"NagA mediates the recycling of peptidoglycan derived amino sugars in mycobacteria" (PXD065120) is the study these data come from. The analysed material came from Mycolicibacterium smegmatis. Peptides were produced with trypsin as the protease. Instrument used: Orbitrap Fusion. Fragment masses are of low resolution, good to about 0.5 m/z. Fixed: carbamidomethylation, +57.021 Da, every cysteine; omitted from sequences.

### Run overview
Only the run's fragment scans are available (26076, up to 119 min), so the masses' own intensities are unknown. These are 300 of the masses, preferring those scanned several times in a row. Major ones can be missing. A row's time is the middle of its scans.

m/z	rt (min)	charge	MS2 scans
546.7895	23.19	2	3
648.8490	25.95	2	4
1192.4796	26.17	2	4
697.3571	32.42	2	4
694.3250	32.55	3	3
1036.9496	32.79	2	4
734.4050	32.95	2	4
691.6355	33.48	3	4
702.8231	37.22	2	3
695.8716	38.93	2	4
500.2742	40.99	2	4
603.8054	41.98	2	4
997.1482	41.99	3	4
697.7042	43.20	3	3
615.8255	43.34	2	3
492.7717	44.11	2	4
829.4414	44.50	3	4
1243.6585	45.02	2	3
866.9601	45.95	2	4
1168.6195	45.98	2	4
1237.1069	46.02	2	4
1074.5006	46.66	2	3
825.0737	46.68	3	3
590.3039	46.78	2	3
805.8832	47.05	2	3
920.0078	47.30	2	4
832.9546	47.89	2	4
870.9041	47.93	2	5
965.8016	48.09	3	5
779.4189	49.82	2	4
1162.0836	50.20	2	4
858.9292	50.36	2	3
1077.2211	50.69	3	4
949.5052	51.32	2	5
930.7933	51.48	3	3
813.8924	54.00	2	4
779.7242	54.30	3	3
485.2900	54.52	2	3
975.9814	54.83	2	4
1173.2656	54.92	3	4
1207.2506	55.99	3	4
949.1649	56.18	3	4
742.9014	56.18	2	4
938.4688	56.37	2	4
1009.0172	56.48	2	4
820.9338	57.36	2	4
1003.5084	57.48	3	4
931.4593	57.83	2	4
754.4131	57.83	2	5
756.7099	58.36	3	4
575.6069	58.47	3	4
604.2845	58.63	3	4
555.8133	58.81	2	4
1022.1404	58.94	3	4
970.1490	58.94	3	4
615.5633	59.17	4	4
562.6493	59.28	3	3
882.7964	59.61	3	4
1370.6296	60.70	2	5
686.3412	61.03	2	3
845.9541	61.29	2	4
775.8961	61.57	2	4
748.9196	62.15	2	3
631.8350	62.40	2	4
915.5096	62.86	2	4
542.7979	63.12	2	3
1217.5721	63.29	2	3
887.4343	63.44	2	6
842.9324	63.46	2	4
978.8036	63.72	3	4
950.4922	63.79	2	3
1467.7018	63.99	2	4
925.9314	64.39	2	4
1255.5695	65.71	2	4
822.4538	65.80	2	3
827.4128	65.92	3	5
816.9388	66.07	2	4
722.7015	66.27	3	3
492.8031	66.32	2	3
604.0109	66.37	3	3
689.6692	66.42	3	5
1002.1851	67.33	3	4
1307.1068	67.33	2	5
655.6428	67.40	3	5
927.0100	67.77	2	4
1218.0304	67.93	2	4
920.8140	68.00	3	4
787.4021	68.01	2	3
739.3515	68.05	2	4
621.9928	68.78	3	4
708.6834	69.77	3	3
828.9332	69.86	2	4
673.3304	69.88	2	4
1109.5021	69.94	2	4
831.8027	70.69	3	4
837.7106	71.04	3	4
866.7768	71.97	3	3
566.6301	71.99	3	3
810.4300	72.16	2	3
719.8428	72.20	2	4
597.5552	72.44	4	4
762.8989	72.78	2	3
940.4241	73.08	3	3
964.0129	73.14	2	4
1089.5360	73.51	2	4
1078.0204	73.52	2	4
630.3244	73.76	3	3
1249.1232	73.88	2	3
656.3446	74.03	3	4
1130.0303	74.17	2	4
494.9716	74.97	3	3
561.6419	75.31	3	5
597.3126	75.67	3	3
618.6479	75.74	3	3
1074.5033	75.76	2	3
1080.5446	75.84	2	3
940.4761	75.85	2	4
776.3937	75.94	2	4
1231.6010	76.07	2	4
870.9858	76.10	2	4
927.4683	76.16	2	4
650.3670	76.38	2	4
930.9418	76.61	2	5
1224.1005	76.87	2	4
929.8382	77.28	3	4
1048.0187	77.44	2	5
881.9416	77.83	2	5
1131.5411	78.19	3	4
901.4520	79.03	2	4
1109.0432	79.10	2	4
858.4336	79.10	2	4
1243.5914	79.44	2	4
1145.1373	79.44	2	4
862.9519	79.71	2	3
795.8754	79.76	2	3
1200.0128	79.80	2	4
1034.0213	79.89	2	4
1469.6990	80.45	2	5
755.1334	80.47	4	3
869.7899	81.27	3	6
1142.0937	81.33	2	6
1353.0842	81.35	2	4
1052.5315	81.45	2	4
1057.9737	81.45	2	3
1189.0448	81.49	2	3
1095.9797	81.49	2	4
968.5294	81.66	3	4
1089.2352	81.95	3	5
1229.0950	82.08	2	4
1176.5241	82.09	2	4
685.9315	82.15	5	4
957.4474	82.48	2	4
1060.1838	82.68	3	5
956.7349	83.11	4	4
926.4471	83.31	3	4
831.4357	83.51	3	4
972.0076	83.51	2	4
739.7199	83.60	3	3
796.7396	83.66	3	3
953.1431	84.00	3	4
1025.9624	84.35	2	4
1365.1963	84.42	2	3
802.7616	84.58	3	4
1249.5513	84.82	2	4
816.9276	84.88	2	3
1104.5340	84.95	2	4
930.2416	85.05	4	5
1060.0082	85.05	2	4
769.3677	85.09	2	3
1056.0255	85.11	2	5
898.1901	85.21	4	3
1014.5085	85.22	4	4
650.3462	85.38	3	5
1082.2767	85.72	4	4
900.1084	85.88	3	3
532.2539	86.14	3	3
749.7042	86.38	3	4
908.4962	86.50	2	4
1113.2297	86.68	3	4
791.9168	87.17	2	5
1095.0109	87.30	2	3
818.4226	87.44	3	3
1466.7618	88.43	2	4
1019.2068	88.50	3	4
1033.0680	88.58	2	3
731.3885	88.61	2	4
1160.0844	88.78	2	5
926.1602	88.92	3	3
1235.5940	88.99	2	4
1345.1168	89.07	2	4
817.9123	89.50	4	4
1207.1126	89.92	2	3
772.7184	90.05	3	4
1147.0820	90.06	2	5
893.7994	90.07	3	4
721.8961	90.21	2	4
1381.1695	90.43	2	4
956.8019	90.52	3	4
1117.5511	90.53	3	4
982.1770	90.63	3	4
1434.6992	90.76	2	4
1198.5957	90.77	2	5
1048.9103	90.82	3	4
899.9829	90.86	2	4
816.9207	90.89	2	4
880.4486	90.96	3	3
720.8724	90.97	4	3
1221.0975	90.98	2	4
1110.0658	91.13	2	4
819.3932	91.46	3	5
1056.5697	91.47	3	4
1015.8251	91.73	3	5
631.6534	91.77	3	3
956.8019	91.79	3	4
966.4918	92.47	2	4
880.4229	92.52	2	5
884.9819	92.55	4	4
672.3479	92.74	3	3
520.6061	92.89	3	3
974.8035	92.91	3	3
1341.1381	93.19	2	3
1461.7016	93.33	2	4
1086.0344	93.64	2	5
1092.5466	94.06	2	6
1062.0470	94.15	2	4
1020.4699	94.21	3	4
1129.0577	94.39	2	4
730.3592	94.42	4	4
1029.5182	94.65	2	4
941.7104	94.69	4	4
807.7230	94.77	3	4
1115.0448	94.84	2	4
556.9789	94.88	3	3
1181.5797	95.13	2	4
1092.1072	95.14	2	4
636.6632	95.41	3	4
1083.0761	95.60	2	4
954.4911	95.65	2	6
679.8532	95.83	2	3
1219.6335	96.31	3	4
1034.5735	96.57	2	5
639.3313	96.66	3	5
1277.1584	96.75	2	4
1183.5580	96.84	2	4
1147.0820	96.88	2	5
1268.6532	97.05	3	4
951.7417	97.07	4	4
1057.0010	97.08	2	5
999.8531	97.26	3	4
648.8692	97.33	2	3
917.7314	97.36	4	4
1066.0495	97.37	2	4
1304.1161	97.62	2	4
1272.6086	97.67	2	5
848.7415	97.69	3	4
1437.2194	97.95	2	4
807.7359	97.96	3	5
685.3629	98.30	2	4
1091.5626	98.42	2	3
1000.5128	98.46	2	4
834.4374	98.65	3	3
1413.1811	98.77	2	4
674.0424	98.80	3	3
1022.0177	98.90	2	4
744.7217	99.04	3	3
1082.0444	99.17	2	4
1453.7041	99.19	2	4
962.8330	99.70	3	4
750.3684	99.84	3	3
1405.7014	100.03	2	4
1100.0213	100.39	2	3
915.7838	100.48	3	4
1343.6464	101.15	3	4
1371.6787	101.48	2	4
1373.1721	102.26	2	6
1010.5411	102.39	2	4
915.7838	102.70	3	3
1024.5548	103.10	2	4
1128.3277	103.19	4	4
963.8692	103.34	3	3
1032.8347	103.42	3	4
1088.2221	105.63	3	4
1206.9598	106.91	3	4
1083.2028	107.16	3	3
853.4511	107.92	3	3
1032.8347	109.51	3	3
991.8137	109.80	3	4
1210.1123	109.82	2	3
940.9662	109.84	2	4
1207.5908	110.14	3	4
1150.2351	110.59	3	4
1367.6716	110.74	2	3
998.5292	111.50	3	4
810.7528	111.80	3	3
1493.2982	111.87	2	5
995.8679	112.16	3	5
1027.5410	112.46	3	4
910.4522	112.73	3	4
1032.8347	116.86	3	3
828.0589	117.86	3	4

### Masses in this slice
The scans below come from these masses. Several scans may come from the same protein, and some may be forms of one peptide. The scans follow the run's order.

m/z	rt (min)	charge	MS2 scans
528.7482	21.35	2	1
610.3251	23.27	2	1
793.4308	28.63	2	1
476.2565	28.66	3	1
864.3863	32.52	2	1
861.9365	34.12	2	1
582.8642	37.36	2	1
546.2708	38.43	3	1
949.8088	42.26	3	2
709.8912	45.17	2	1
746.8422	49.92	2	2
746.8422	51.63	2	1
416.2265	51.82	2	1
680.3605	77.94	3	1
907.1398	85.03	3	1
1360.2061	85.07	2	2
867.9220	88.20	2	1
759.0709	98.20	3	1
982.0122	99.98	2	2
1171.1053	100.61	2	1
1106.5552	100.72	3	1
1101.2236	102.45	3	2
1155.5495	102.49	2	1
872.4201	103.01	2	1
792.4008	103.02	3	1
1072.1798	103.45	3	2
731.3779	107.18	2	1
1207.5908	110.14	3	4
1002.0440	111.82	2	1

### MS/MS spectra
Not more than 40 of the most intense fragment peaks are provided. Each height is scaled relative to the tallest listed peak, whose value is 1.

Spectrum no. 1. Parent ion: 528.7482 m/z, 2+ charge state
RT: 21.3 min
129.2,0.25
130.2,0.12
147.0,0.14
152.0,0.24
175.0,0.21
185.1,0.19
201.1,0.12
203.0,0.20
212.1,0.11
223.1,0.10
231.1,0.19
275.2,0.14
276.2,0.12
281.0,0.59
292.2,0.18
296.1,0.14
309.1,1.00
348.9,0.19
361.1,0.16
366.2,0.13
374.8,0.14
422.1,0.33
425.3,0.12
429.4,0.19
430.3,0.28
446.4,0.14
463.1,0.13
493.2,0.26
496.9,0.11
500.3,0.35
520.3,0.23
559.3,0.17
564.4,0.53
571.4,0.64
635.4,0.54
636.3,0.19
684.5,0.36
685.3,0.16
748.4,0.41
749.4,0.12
Plausible peptides:
1. MNDHELAAR, 90%
Ion assignments:
175.0 → y1
348.9 → y6++
361.1 → b3
430.3 → y4
559.3 → y5

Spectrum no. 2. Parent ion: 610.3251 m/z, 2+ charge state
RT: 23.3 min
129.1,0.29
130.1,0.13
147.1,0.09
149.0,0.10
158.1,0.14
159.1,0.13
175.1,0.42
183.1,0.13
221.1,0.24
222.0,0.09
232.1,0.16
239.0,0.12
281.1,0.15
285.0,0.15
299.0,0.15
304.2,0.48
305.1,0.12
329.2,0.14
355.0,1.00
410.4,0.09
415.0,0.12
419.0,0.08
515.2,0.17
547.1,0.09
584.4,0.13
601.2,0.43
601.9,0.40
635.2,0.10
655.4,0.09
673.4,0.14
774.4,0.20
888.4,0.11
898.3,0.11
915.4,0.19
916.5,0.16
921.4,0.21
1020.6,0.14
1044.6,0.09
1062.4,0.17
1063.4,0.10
Plausible peptides:
1. KAVFTGGTEPGR, 99%
Ion assignments:
158.1 → y1-NH3
175.1 → y1
183.1 → b2-NH3
232.1 → y2
281.1 → b3-H2O
299.0 → b3
329.2 → y3
547.1 → b5
601.2 → p-H2O++
673.4 → y7
774.4 → y8
921.4 → y9
1020.6 → y10

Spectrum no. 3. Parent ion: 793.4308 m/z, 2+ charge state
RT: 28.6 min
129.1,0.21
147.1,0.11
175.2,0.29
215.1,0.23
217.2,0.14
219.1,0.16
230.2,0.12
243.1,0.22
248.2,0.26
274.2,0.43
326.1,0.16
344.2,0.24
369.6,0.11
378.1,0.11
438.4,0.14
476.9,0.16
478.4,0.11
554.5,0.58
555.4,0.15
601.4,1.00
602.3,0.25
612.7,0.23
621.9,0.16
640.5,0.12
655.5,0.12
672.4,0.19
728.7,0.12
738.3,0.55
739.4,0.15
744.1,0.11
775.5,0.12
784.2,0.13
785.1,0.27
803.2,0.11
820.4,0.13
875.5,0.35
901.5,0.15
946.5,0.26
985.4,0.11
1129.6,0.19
Plausible peptides:
1. LETLNNGRPITETK, 99%
Ion assignments:
129.1 → y1-H2O
147.1 → y1
215.1 → a2
230.2 → y2-H2O
243.1 → b2
248.2 → y2
326.1 → b3-H2O
344.2 → b3
478.4 → y4
621.9 → y11++
672.4 → y12++
901.5 → y8
1129.6 → y10

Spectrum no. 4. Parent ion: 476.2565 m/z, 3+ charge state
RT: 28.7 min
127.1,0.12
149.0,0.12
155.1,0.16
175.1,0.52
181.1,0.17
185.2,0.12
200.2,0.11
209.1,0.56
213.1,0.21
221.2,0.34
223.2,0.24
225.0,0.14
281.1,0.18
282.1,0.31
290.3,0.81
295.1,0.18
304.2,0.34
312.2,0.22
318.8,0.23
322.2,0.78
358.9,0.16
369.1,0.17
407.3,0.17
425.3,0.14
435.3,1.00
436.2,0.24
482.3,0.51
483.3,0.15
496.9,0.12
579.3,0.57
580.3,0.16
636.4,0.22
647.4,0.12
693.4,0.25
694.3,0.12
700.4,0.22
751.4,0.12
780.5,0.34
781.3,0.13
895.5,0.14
Plausible peptides:
1. HAIIPDSGGPGLHR, 99%
Ion assignments:
175.1 → y1
181.1 → a2
209.1 → b2
213.1 → y3++
290.3 → y5++
295.1 → y2-NH3
304.2 → b3-H2O
312.2 → y2
318.8 → y6++
322.2 → b3
358.9 → b7-H2O++
425.3 → y3
435.3 → b4
436.2 → b4 13C
482.3 → y4
483.3 → y4 13C
496.9 → y10++
579.3 → y5
580.3 → y5 13C
636.4 → y6
647.4 → b6
693.4 → y7
694.3 → y7 13C
780.5 → y8
781.3 → y8 13C
895.5 → y9

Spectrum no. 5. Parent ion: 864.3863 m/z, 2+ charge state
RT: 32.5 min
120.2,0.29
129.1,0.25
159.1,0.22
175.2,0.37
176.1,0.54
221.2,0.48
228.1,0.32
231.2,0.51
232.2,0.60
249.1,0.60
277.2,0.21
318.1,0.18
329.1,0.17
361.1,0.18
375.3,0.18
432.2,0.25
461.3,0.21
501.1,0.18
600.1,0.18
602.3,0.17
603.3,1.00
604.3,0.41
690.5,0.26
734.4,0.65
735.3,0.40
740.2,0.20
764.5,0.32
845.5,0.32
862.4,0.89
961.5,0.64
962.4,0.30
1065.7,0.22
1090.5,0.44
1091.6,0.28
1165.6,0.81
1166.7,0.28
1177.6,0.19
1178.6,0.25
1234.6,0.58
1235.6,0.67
Plausible peptides:
1. FTSGTGSEVQMGNAEGR, 99%
Ion assignments:
175.2 → y1
221.2 → a2
231.2 → b2-H2O
232.2 → y2
249.1 → b2
318.1 → b3-H2O
361.1 → y3
375.3 → b4-H2O
432.2 → y4
603.3 → y6
604.3 → y6 13C
734.4 → y7
735.3 → y7 13C
740.2 → y15++
862.4 → y8
961.5 → y9
962.4 → y9 13C
1090.5 → y10
1091.6 → y10 13C
1177.6 → y11
1234.6 → y12

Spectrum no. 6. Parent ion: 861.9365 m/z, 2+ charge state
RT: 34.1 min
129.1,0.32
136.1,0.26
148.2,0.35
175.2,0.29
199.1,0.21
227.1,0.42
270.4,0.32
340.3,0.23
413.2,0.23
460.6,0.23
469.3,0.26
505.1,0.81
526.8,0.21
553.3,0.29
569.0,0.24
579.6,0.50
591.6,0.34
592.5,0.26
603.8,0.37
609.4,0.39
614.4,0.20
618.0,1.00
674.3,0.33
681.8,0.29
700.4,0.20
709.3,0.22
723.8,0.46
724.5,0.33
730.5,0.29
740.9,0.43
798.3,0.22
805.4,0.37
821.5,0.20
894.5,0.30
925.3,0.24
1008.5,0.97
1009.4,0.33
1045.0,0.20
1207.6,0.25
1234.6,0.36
Plausible peptides:
1. LRHVTSAENPELEVE, 99%
Ion assignments:
148.2 → y1
270.4 → b2
505.1 → b9++
553.3 → b10++
674.3 → b12++
805.4 → y14++
894.5 → b8
1008.5 → b9
1009.4 → b9 13C
1234.6 → b11

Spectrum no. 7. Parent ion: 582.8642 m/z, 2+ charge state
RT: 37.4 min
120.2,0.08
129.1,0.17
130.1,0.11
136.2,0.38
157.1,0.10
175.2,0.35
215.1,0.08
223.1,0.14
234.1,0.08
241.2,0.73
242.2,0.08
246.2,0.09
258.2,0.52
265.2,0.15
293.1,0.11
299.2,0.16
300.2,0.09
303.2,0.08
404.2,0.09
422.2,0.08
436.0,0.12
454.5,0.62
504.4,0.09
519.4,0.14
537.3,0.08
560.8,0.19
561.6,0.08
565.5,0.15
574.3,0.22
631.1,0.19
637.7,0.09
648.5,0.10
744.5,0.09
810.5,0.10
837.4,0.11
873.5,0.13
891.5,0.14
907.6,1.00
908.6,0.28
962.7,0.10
Plausible peptides:
1. TRPPAIALAVR, 99%
Ion assignments:
157.1 → y1-H2O
175.2 → y1
241.2 → b2-NH3
258.2 → b2
265.2 → y5++
454.5 → y9++
810.5 → y8
873.5 → b9-H2O
891.5 → b9
907.6 → y9
908.6 → y9 13C

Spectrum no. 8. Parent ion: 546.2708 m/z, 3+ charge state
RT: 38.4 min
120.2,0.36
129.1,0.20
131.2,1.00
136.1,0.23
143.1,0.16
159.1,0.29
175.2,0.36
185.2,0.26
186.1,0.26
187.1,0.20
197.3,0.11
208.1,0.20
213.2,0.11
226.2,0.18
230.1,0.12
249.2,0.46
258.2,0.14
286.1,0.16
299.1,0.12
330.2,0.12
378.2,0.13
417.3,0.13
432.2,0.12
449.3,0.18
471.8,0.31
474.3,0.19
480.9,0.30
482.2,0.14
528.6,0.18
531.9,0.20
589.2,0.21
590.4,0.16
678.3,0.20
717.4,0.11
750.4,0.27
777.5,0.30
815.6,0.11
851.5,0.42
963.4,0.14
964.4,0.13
Plausible peptides:
1. FEQGIVWVNDHHR, 99%
Ion assignments:
120.2 → F immonium
159.1 → W immonium
175.2 → y1
249.2 → a2
432.2 → y3-NH3
449.3 → y3
482.2 → y7++
528.6 → b9-H2O++
531.9 → y8++
678.3 → y5
777.5 → y6
963.4 → y7

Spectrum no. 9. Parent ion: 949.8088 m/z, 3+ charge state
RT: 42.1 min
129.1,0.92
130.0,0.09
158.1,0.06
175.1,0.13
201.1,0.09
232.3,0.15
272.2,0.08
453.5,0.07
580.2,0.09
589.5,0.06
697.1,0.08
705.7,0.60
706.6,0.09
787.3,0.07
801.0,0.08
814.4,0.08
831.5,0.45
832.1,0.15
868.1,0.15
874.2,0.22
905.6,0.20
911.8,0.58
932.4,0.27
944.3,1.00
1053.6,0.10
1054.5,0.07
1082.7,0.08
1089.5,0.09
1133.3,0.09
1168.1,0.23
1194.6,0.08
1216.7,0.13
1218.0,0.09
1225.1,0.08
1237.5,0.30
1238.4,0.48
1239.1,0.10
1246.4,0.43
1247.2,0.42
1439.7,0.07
Plausible peptides:
1. DLKPLSAVNDRNDYAGPGTGYRPSGAR, 60%
Ion assignments:
158.1 → y1-NH3
175.1 → y1
201.1 → a2
705.7 → y14++
831.5 → y24+++
868.1 → b25+++ or y25-H2O+++
874.2 → y25+++
911.8 → y26+++
1053.6 → b10
1054.5 → b10 13C
1246.4 → y24++

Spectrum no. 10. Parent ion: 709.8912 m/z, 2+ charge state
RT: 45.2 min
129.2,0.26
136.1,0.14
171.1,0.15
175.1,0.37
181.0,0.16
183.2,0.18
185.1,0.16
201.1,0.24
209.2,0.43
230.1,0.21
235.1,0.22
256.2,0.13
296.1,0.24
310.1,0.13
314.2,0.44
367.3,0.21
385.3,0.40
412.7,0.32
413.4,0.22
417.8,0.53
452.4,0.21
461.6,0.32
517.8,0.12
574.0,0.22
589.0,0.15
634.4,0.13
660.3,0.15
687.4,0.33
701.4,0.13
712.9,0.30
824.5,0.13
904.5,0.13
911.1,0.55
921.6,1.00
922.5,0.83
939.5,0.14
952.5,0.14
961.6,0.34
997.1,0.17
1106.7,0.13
Plausible peptides:
1. EALALPHGAEAAIR, 99%
Ion assignments:
175.1 → y1
183.2 → b2-H2O
201.1 → b2
296.1 → b3-H2O
314.2 → b3
385.3 → b4
412.7 → y8++
452.4 → y9-H2O++
461.6 → y9++
517.8 → y10++
687.4 → y7
824.5 → y8
904.5 → y9-NH3
921.6 → y9

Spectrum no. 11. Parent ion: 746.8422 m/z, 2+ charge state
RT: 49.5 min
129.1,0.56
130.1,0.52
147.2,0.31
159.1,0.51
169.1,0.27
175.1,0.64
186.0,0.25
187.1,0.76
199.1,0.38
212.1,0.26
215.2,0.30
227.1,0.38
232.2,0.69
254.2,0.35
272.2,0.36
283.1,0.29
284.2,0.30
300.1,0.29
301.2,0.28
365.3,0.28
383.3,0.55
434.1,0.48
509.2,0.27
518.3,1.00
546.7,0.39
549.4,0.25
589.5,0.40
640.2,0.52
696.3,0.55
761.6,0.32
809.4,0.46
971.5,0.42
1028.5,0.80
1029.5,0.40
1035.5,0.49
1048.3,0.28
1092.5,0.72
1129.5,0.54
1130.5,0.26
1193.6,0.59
Plausible peptides:
1. EGITGPELM(ox)DQMR, 98%
Ion assignments:
159.1 → a2
169.1 → b2-H2O
175.1 → y1
187.1 → b2
272.2 → a3
283.1 → b3-NH3
300.1 → b3
383.3 → b4-H2O
509.2 → y8-H2O++
518.3 → y8++
546.7 → y9++
549.4 → y4
696.3 → y5
809.4 → y6
1035.5 → y8
1092.5 → y9
1193.6 → y10

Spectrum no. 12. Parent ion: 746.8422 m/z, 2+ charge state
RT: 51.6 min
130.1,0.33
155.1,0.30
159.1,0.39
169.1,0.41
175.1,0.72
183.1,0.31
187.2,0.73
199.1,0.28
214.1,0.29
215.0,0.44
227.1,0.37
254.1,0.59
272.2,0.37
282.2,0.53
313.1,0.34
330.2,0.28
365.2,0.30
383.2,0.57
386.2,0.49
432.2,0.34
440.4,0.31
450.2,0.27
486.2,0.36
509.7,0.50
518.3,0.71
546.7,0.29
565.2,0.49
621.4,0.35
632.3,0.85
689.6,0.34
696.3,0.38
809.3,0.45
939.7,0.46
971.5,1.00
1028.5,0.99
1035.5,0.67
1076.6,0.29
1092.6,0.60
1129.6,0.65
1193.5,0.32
Same precursor as scan 11, but 2 min later. A modification may sit on another residue here, which would move the fragments between the two sites. Shared peaks include that scan's y1, y5, y6, y8, y8++, y9, y9++ and y10.
Plausible peptides:
1. EGITGPELMDQM(ox)R, 99%
Ion assignments:
159.1 → a2
169.1 → b2-H2O
175.1 → y1
187.2 → b2
272.2 → a3
282.2 → b3-H2O
383.2 → b4-H2O
432.2 → y3-H2O
450.2 → y3
518.3 → y8++
546.7 → y9++
565.2 → y4
696.3 → y5
809.3 → y6
1035.5 → y8
1092.6 → y9
1193.5 → y10

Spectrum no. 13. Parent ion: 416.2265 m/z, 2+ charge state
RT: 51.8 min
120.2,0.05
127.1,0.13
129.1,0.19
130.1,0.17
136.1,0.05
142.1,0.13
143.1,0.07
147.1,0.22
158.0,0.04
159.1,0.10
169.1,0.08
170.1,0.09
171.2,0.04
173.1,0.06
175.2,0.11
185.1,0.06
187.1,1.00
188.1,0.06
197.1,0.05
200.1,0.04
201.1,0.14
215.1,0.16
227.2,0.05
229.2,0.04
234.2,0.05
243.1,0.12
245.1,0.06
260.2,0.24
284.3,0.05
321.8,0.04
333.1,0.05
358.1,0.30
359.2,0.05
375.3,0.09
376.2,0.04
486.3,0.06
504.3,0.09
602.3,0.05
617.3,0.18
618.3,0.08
Plausible peptides:
1. DVLEDLK, 99%
Ion assignments:
129.1 → y1-H2O
147.1 → y1
187.1 → a2
197.1 → b2-H2O
215.1 → b2
243.1 → y2-NH3
260.2 → y2
375.3 → y3
486.3 → y4-H2O
504.3 → y4
617.3 → y5
618.3 → y5 13C

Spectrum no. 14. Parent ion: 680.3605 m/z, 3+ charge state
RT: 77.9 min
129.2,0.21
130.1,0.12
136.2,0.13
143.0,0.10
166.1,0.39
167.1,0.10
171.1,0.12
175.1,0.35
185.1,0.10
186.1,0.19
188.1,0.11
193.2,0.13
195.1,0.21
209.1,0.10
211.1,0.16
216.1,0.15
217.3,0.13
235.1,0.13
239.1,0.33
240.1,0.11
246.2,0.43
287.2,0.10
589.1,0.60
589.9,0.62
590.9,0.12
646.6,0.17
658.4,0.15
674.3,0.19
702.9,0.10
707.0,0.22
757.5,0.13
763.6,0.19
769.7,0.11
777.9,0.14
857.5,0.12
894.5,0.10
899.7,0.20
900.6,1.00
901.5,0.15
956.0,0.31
Plausible peptides:
1. NTGQILADQGFHVIALDAR, 90%
Ion assignments:
175.1 → y1
188.1 → a2
216.1 → b2
246.2 → y2
589.9 → y16+++
658.4 → y6
707.0 → y13++
757.5 → y7
763.6 → y14++
894.5 → y8

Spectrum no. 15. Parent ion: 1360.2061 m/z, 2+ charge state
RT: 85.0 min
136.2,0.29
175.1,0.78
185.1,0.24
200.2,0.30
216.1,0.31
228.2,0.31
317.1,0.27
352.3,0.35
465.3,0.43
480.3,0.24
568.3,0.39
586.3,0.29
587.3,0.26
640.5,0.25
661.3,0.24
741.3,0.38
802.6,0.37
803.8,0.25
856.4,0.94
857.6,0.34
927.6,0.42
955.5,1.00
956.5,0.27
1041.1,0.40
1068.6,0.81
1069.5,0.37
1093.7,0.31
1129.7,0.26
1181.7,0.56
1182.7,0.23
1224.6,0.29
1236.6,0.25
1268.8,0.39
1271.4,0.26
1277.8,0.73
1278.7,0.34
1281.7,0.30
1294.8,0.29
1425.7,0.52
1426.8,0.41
Plausible peptides:
1. STSQTVHDVIIIGSGPAGYTAAIYAAR, 90%
Ion assignments:
136.2 → Y immonium
175.1 → y1
228.2 → y2-H2O
317.1 → y3
480.3 → y4
586.3 → b6-H2O
741.3 → b7
856.4 → b8
857.6 → b8 13C
955.5 → b9
956.5 → b9 13C
1068.6 → b10
1069.5 → b10 13C
1181.7 → b11
1182.7 → b11 13C
1224.6 → y12
1281.7 → y13
1294.8 → b12
1425.7 → y15
1426.8 → y15 13C

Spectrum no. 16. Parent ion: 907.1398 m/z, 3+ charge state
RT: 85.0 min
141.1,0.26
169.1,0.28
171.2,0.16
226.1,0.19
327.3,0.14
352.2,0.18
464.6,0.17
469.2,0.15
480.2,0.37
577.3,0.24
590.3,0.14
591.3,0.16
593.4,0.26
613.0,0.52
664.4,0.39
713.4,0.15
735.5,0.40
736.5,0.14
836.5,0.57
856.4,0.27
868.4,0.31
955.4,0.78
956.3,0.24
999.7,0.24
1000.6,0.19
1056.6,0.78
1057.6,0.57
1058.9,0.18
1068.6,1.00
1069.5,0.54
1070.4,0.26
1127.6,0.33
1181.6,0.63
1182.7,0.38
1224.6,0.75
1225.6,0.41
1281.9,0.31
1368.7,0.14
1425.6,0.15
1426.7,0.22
The same neutral mass as scan 15, in a different charge state and at about the same time. The peaks in common include that scan's b8, b9, b10, b11, y4, y12, y13 and y15.
Plausible peptides:
1. STSQTVHDVIIIGSGPAGYTAAIYAAR, 99%
Ion assignments:
171.2 → b2-H2O
480.2 → y4
591.3 → b11++
593.4 → y5
613.0 → y12++
664.4 → y6
713.4 → y15++ or a7
735.5 → y7
736.5 → y7 13C
836.5 → y8
856.4 → b8
955.4 → b9
956.3 → b9 13C
999.7 → y9
1000.6 → y9 13C
1056.6 → y10
1057.6 → y10 13C
1058.9 → y21++
1068.6 → b10
1069.5 → b10 13C
1127.6 → y11
1181.6 → b11
1182.7 → b11 13C
1224.6 → y12
1225.6 → y12 13C
1281.9 → y13
1368.7 → y14
1425.6 → y15

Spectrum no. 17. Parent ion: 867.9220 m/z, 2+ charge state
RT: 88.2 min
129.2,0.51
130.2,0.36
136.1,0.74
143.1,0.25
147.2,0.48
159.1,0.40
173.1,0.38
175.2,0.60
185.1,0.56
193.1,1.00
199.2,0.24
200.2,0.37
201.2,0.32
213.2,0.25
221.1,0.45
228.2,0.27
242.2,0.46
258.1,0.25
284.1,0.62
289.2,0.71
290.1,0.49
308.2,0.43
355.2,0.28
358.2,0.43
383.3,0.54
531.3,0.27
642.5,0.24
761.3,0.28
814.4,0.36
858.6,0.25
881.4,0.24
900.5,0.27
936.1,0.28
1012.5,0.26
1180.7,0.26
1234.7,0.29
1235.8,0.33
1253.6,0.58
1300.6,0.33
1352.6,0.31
Plausible peptides:
1. SPVVVFDDMDVDVAAR, 90%
Ion assignments:
175.2 → y1
185.1 → b2
228.2 → y2-H2O
284.1 → b3
355.2 → a4
383.3 → b4
531.3 → y5
1253.6 → y11
1352.6 → y12

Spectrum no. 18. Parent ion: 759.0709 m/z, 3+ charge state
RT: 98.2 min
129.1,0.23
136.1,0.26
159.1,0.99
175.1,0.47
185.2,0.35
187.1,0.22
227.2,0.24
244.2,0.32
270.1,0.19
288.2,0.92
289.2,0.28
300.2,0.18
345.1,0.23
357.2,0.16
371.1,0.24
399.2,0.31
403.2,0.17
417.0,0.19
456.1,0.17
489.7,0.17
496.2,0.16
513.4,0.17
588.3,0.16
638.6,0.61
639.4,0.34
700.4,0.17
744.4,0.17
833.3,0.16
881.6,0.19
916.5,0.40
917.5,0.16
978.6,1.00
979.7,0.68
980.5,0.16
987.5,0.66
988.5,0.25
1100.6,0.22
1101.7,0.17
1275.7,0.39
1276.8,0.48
Plausible peptides:
1. SVTWGIEGGLPSIPHGVWLNR, 90%
Ion assignments:
159.1 → W immonium
175.1 → y1
187.1 → b2
288.2 → b3
289.2 → y2
489.7 → y8++
513.4 → b5-H2O
588.3 → y4
638.6 → y11++
744.4 → y6
881.6 → y7
978.6 → y8
979.7 → y8 13C
1275.7 → y11

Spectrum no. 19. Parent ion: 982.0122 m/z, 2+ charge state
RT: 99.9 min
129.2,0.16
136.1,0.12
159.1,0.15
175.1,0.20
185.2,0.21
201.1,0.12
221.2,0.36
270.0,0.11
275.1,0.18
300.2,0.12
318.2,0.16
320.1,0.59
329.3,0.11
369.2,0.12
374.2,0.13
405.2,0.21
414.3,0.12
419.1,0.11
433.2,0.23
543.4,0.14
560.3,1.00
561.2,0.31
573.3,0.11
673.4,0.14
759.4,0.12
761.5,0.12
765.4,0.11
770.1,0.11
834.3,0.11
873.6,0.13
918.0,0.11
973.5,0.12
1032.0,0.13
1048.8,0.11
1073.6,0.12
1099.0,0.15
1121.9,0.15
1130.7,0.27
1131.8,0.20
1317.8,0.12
Plausible peptides:
1. YGVIVDWGTGELLPNTTK, 90%
Ion assignments:
129.2 → y1-H2O
159.1 → W immonium
221.2 → b2
320.1 → b3
405.2 → a4
433.2 → b4
543.4 → y5-NH3
560.3 → y5
561.2 → y5 13C
673.4 → y6
1073.6 → y10
1130.7 → y11
1131.8 → y11 13C

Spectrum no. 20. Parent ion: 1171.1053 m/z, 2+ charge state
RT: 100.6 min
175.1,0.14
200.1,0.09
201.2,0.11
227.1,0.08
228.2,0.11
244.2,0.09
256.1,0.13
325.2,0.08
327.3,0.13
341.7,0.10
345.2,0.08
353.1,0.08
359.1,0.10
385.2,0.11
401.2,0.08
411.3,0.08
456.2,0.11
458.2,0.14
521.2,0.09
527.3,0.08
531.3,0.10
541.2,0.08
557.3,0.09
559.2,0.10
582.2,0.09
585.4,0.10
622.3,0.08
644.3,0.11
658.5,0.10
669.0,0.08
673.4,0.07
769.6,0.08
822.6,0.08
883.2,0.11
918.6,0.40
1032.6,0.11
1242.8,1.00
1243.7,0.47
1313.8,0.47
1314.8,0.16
Plausible peptides:
1. AALAEDQDDVAPLNPYTVLVAR, 99%
Ion assignments:
175.1 → y1
228.2 → a3 or y2-H2O
256.1 → b3
327.3 → b4
345.2 → y3
456.2 → b5
458.2 → y4
557.3 → y5
658.5 → y6
918.6 → y8
1032.6 → y9
1242.8 → y11
1243.7 → y11 13C
1313.8 → y12
1314.8 → y12 13C

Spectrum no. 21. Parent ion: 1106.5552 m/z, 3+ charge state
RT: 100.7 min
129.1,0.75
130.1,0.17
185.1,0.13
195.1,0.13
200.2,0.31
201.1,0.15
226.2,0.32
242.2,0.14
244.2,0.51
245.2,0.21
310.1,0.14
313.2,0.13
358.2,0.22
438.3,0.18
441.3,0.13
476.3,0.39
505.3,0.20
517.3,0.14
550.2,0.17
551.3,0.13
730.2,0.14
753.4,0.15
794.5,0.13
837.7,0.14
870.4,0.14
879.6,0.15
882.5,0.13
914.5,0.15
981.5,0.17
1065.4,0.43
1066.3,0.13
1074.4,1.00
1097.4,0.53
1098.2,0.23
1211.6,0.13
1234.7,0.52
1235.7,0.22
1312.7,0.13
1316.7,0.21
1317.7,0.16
Plausible peptides:
1. AQLKPLVFEGTQFGGALM(ox)TTTEVENYPGFR, 90%
Ion assignments:
200.2 → b2
313.2 → b3
441.3 → b4
476.3 → y4
753.4 → y6
837.7 → y14++
870.4 → b17-H2O++
879.6 → b17++ or b8-H2O
882.5 → y7
981.5 → y8
1211.6 → y10
1312.7 → y11 or b12

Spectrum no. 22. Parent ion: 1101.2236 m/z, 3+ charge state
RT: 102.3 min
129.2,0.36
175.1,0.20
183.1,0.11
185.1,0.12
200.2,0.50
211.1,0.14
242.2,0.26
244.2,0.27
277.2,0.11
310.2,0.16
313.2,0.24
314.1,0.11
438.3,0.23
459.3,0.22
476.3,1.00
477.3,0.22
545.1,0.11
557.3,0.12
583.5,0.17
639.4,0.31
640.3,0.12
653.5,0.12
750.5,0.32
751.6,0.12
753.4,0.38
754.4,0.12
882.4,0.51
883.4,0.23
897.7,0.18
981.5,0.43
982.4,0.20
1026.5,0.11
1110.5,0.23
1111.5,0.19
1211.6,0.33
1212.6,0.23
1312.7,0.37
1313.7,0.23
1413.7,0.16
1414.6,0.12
Against scan 21, the neutral mass is about 15.99 Da lighter. The peaks in common include that scan's b2, b3, y4, y6, y7, y8 and y10.
Plausible peptides:
1. AQLKPLVFEGTQFGGALMTTTEVENYPGFR, 99%
Ion assignments:
175.1 → y1
183.1 → b2-NH3
200.2 → b2
313.2 → b3
459.3 → y4-NH3
476.3 → y4
477.3 → y4 13C
639.4 → y5
640.3 → y5 13C
750.5 → b7
751.6 → b7 13C
753.4 → y6
754.4 → y6 13C
882.4 → y7
883.4 → y7 13C
897.7 → b8
981.5 → y8
982.4 → y8 13C
1110.5 → y9
1111.5 → y9 13C
1211.6 → y10
1212.6 → y10 13C
1312.7 → y11
1313.7 → y11 13C
1413.7 → y12
1414.6 → y12 13C

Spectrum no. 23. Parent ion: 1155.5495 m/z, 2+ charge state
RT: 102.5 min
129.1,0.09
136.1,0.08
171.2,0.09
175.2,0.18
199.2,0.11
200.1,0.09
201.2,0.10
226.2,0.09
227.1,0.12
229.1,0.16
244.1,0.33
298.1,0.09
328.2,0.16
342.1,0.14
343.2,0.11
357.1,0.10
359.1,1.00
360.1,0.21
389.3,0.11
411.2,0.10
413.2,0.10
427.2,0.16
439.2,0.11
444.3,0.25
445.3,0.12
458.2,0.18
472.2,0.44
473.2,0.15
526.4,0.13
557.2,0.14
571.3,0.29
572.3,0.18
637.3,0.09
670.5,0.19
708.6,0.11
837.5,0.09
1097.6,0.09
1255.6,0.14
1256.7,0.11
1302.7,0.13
Plausible peptides:
1. DQDIVVVGGGDSAMEEATFLTR, 99%
Ion assignments:
175.2 → y1
226.2 → b2-H2O
227.1 → b2-NH3
244.1 → b2
342.1 → b3-NH3
359.1 → b3
360.1 → b3 13C
389.3 → y3
444.3 → a4
472.2 → b4
473.2 → b4 13C
571.3 → b5
637.3 → y5
670.5 → b6
708.6 → y6
837.5 → y7
1097.6 → y9
1255.6 → y11
1256.7 → y11 13C

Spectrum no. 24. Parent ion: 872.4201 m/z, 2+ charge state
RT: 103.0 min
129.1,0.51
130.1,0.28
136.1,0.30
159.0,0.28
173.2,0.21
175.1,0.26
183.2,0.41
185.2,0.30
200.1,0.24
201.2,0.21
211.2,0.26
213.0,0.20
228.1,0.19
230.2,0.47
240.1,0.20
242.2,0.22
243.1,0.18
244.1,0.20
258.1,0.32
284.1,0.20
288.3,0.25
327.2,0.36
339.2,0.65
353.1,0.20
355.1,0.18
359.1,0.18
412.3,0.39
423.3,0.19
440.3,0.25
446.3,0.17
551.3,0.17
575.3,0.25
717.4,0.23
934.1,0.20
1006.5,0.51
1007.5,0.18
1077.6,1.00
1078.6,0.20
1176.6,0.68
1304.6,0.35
Plausible peptides:
1. DNPLQVACEAAEASLR, 99%
Ion assignments:
175.1 → y1
213.0 → b2-NH3
230.2 → b2
288.3 → y2
327.2 → b3
412.3 → a4
423.3 → b4-NH3
440.3 → b4
446.3 → y4
551.3 → b5-NH3
575.3 → y5
717.4 → y7
1006.5 → y9
1007.5 → y9 13C
1077.6 → y10
1078.6 → y10 13C
1176.6 → y11
1304.6 → y12

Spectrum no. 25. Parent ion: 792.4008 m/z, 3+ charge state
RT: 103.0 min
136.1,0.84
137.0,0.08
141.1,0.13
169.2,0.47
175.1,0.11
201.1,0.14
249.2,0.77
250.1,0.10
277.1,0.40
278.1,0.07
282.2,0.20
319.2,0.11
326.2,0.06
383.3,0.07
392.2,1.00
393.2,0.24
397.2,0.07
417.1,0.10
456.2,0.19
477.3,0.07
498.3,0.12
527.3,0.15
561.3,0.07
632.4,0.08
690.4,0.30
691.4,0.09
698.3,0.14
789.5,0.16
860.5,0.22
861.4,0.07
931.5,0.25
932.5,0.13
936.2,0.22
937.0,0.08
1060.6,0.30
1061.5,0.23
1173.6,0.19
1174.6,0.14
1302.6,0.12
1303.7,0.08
Plausible peptides:
1. YLDLPAITDAEIEAAVYAHGSR, 99%
Ion assignments:
136.1 → Y immonium
175.1 → y1
249.2 → a2
277.1 → b2
319.2 → y3
392.2 → b3
393.2 → b3 13C
456.2 → y4
477.3 → a4
527.3 → y5
690.4 → y6
691.4 → y6 13C
789.5 → y7
860.5 → y8
861.4 → y8 13C
931.5 → y9
932.5 → y9 13C
936.2 → y18++
1060.6 → y10
1061.5 → y10 13C
1173.6 → y11
1174.6 → y11 13C
1302.6 → y12
1303.7 → y12 13C

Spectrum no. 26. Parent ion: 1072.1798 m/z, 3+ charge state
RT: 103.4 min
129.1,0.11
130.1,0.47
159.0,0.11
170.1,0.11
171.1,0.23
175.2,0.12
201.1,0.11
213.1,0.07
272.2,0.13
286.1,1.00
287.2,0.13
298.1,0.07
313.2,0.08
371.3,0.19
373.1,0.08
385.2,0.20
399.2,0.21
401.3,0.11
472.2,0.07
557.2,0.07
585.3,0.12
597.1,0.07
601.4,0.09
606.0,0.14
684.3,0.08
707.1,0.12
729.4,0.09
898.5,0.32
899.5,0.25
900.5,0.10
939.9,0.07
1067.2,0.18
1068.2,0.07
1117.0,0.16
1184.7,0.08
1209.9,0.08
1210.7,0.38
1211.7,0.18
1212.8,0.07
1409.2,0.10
Plausible peptides:
1. VADLPDGEWVTEDFLDSDPSKPEGMVPIR, 90%
Ion assignments:
159.0 → W immonium
171.1 → b2
175.2 → y1
286.1 → b3
371.3 → a4
385.2 → y3
399.2 → b4
401.3 → y7++
557.2 → y10++
606.0 → y11++
707.1 → y13++
898.5 → y8
1067.2 → y19++
1117.0 → y20++
1209.9 → y21++
1210.7 → y11
1211.7 → y11 13C

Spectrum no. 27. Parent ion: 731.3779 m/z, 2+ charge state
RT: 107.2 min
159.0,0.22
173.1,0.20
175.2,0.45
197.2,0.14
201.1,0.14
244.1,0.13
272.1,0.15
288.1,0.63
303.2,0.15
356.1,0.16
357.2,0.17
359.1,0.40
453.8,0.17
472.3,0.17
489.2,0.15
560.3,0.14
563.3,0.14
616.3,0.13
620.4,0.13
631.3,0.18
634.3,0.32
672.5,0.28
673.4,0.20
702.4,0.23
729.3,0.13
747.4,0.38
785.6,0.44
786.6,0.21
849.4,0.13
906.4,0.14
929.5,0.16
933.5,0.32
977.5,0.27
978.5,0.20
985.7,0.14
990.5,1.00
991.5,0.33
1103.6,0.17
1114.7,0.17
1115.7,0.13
Plausible peptides:
1. DGDALGWIAFQLR, 98%
Ion assignments:
159.0 → W immonium
173.1 → b2
175.2 → y1
288.1 → b3
359.1 → b4
472.3 → b5
563.3 → y4
616.3 → y5-H2O
634.3 → y5
747.4 → y6
933.5 → y7
990.5 → y8
991.5 → y8 13C
1103.6 → y9

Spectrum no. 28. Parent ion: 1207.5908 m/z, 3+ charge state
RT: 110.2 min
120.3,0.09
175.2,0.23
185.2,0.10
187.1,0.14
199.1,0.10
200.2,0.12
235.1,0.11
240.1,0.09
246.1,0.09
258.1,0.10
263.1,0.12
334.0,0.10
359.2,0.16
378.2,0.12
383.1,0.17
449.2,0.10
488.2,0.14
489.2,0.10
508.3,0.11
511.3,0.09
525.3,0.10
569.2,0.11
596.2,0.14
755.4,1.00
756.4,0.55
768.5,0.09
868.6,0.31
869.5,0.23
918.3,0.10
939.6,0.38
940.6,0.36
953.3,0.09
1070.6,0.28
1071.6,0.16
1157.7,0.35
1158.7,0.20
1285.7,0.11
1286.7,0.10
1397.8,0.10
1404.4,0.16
Plausible peptides:
1. ADFDFIDQFIADHAIDVATTEQSMALPAVEIAR, 99%
Ion assignments:
120.3 → F immonium
175.2 → y1
187.1 → b2
246.1 → y2
334.0 → b3
359.2 → y3
378.2 → y7++
449.2 → b4
488.2 → y4
596.2 → b5
755.4 → y7
756.4 → y7 13C
768.5 → b13++
868.6 → y8
918.3 → b16++
939.6 → y9
1070.6 → y10
1071.6 → y10 13C
1157.7 → y11
1158.7 → y11 13C
1285.7 → y12
1286.7 → y12 13C

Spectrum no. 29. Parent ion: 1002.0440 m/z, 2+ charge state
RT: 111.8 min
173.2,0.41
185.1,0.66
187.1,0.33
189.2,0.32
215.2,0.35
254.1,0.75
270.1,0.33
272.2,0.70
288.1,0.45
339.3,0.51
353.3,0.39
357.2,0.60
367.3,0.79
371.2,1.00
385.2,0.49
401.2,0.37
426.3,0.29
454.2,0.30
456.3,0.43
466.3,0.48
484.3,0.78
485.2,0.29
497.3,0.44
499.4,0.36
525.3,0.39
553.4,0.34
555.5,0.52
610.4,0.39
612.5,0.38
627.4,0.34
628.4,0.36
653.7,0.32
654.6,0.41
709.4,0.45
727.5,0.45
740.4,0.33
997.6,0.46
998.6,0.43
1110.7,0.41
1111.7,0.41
Plausible peptides:
1. ALESTGFADIAENLLAVLR, 90%
Ion assignments:
185.1 → b2
270.1 → y2-H2O
288.1 → y2
401.2 → b4
484.3 → b5-H2O
485.2 → b5-H2O 13C
553.4 → y5-H2O
998.6 → y9
1111.7 → y10

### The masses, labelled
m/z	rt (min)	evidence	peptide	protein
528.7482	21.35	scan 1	MNDHELAAR	3'(2'),5-bisphosphonucleoside 3'(2')-phosphohydrolase (A0R240)
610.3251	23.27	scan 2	KAVFTGGTEPGR	Aldehyde Dehydrogenase (I7FVX0)
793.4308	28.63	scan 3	LETLNNGRPITETK	Aldehyde Dehydrogenase (I7FVX0)
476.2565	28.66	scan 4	HAIIPDSGGPGLHR	N-methylhydantoinase (I7GB01)
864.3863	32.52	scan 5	FTSGTGSEVQMGNAEGR	Diol/glycerol dehydratase large subunit domain-containing protein (I7FGK5)
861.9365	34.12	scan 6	LRHVTSAENPELEVE	Diol/glycerol dehydratase large subunit domain-containing protein (I7FGK5)
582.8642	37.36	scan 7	TRPPAIALAVR	3'(2'),5-bisphosphonucleoside 3'(2')-phosphohydrolase (A0R240)
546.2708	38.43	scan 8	FEQGIVWVNDHHR	Aldehyde Dehydrogenase (I7FVX0)
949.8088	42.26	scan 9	DLKPLSAVNDRNDYAGPGTGYRPSGAR (uncertain)	Diol/glycerol dehydratase large subunit domain-containing protein (I7FGK5), if the peptide is right
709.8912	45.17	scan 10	EALALPHGAEAAIR	Transcriptional regulator (A0QNL9)
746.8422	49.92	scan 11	EGITGPELM(ox)DQMR	trxB
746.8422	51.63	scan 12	EGITGPELMDQM(ox)R	trxB
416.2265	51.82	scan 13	DVLEDLK	Diol/glycerol dehydratase large subunit domain-containing protein (I7FGK5)
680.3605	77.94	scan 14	NTGQILADQGFHVIALDAR	Hydrolase, alpha/beta fold family protein (A0R2R7)
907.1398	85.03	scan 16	STSQTVHDVIIIGSGPAGYTAAIYAAR	trxB
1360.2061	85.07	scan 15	STSQTVHDVIIIGSGPAGYTAAIYAAR	trxB
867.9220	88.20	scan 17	SPVVVFDDMDVDVAAR	Aldehyde Dehydrogenase (I7FVX0)
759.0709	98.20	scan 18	SVTWGIEGGLPSIPHGVWLNR	N-methylhydantoinase (I7GB01)
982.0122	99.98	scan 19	YGVIVDWGTGELLPNTTK	N-methylhydantoinase (I7GB01)
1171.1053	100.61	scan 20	AALAEDQDDVAPLNPYTVLVAR	nusB
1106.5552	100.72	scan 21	AQLKPLVFEGTQFGGALM(ox)TTTEVENYPGFR	trxB
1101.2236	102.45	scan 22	AQLKPLVFEGTQFGGALMTTTEVENYPGFR	trxB
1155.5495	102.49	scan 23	DQDIVVVGGGDSAMEEATFLTR	trxB
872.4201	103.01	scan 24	DNPLQVACEAAEASLR	Diol/glycerol dehydratase large subunit domain-containing protein (I7FGK5)
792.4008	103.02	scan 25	YLDLPAITDAEIEAAVYAHGSR	Diol/glycerol dehydratase large subunit domain-containing protein (I7FGK5)
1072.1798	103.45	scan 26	VADLPDGEWVTEDFLDSDPSKPEGMVPIR	N-methylhydantoinase (I7GB01)
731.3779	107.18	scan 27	DGDALGWIAFQLR	Transcriptional regulator (A0QNL9)
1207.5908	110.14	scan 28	ADFDFIDQFIADHAIDVATTEQSMALPAVEIAR	Diol/glycerol dehydratase large subunit domain-containing protein (I7FGK5)
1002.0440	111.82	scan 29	ALESTGFADIAENLLAVLR	Diol/glycerol dehydratase large subunit domain-containing protein (I7FGK5)

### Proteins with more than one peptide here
- Scans 1 and 7: 2 peptides of 3'(2'),5-bisphosphonucleoside 3'(2')-phosphohydrolase (MSMEG_4977, A0R240). These scans cover residues 1-9 and 143-153 of its 243 residues.
- Scans 2, 3, 8 and 17: 4 peptides of Aldehyde Dehydrogenase (MSMEI_6692, I7FVX0). These scans cover residues 92-105, 226-237, 258-273 and 434-446 of its 500 residues.
- Scans 4, 18, 19 and 26: 4 peptides of N-methylhydantoinase (MSMEI_3878, I7GB01). These scans cover residues 235-263, 440-453, 481-501 and 624-641 of its 656 residues.
- Scans 5, 6, 13, 24, 25, 28 and 29: 7 peptides of Diol/glycerol dehydratase large subunit domain-containing protein (MSMEI_1510, I7FGK5). These scans cover residues 69-101, 161-176, 270-286, 437-458, 464-470, 488-506 and 556-570 of its 570 residues. Scan 9 may belong here too.
- Scans 10 and 27: 2 peptides of Transcriptional regulator (MSMEG_0091, A0QNL9). These scans cover residues 91-104 and 164-176 of its 197 residues.
- Scans 11, 12, 15, 16, 21, 22 and 23: 4 peptides of Thioredoxin reductase (trxB, I7FW12). These scans cover residues 2-71 and 147-168 of its 311 residues.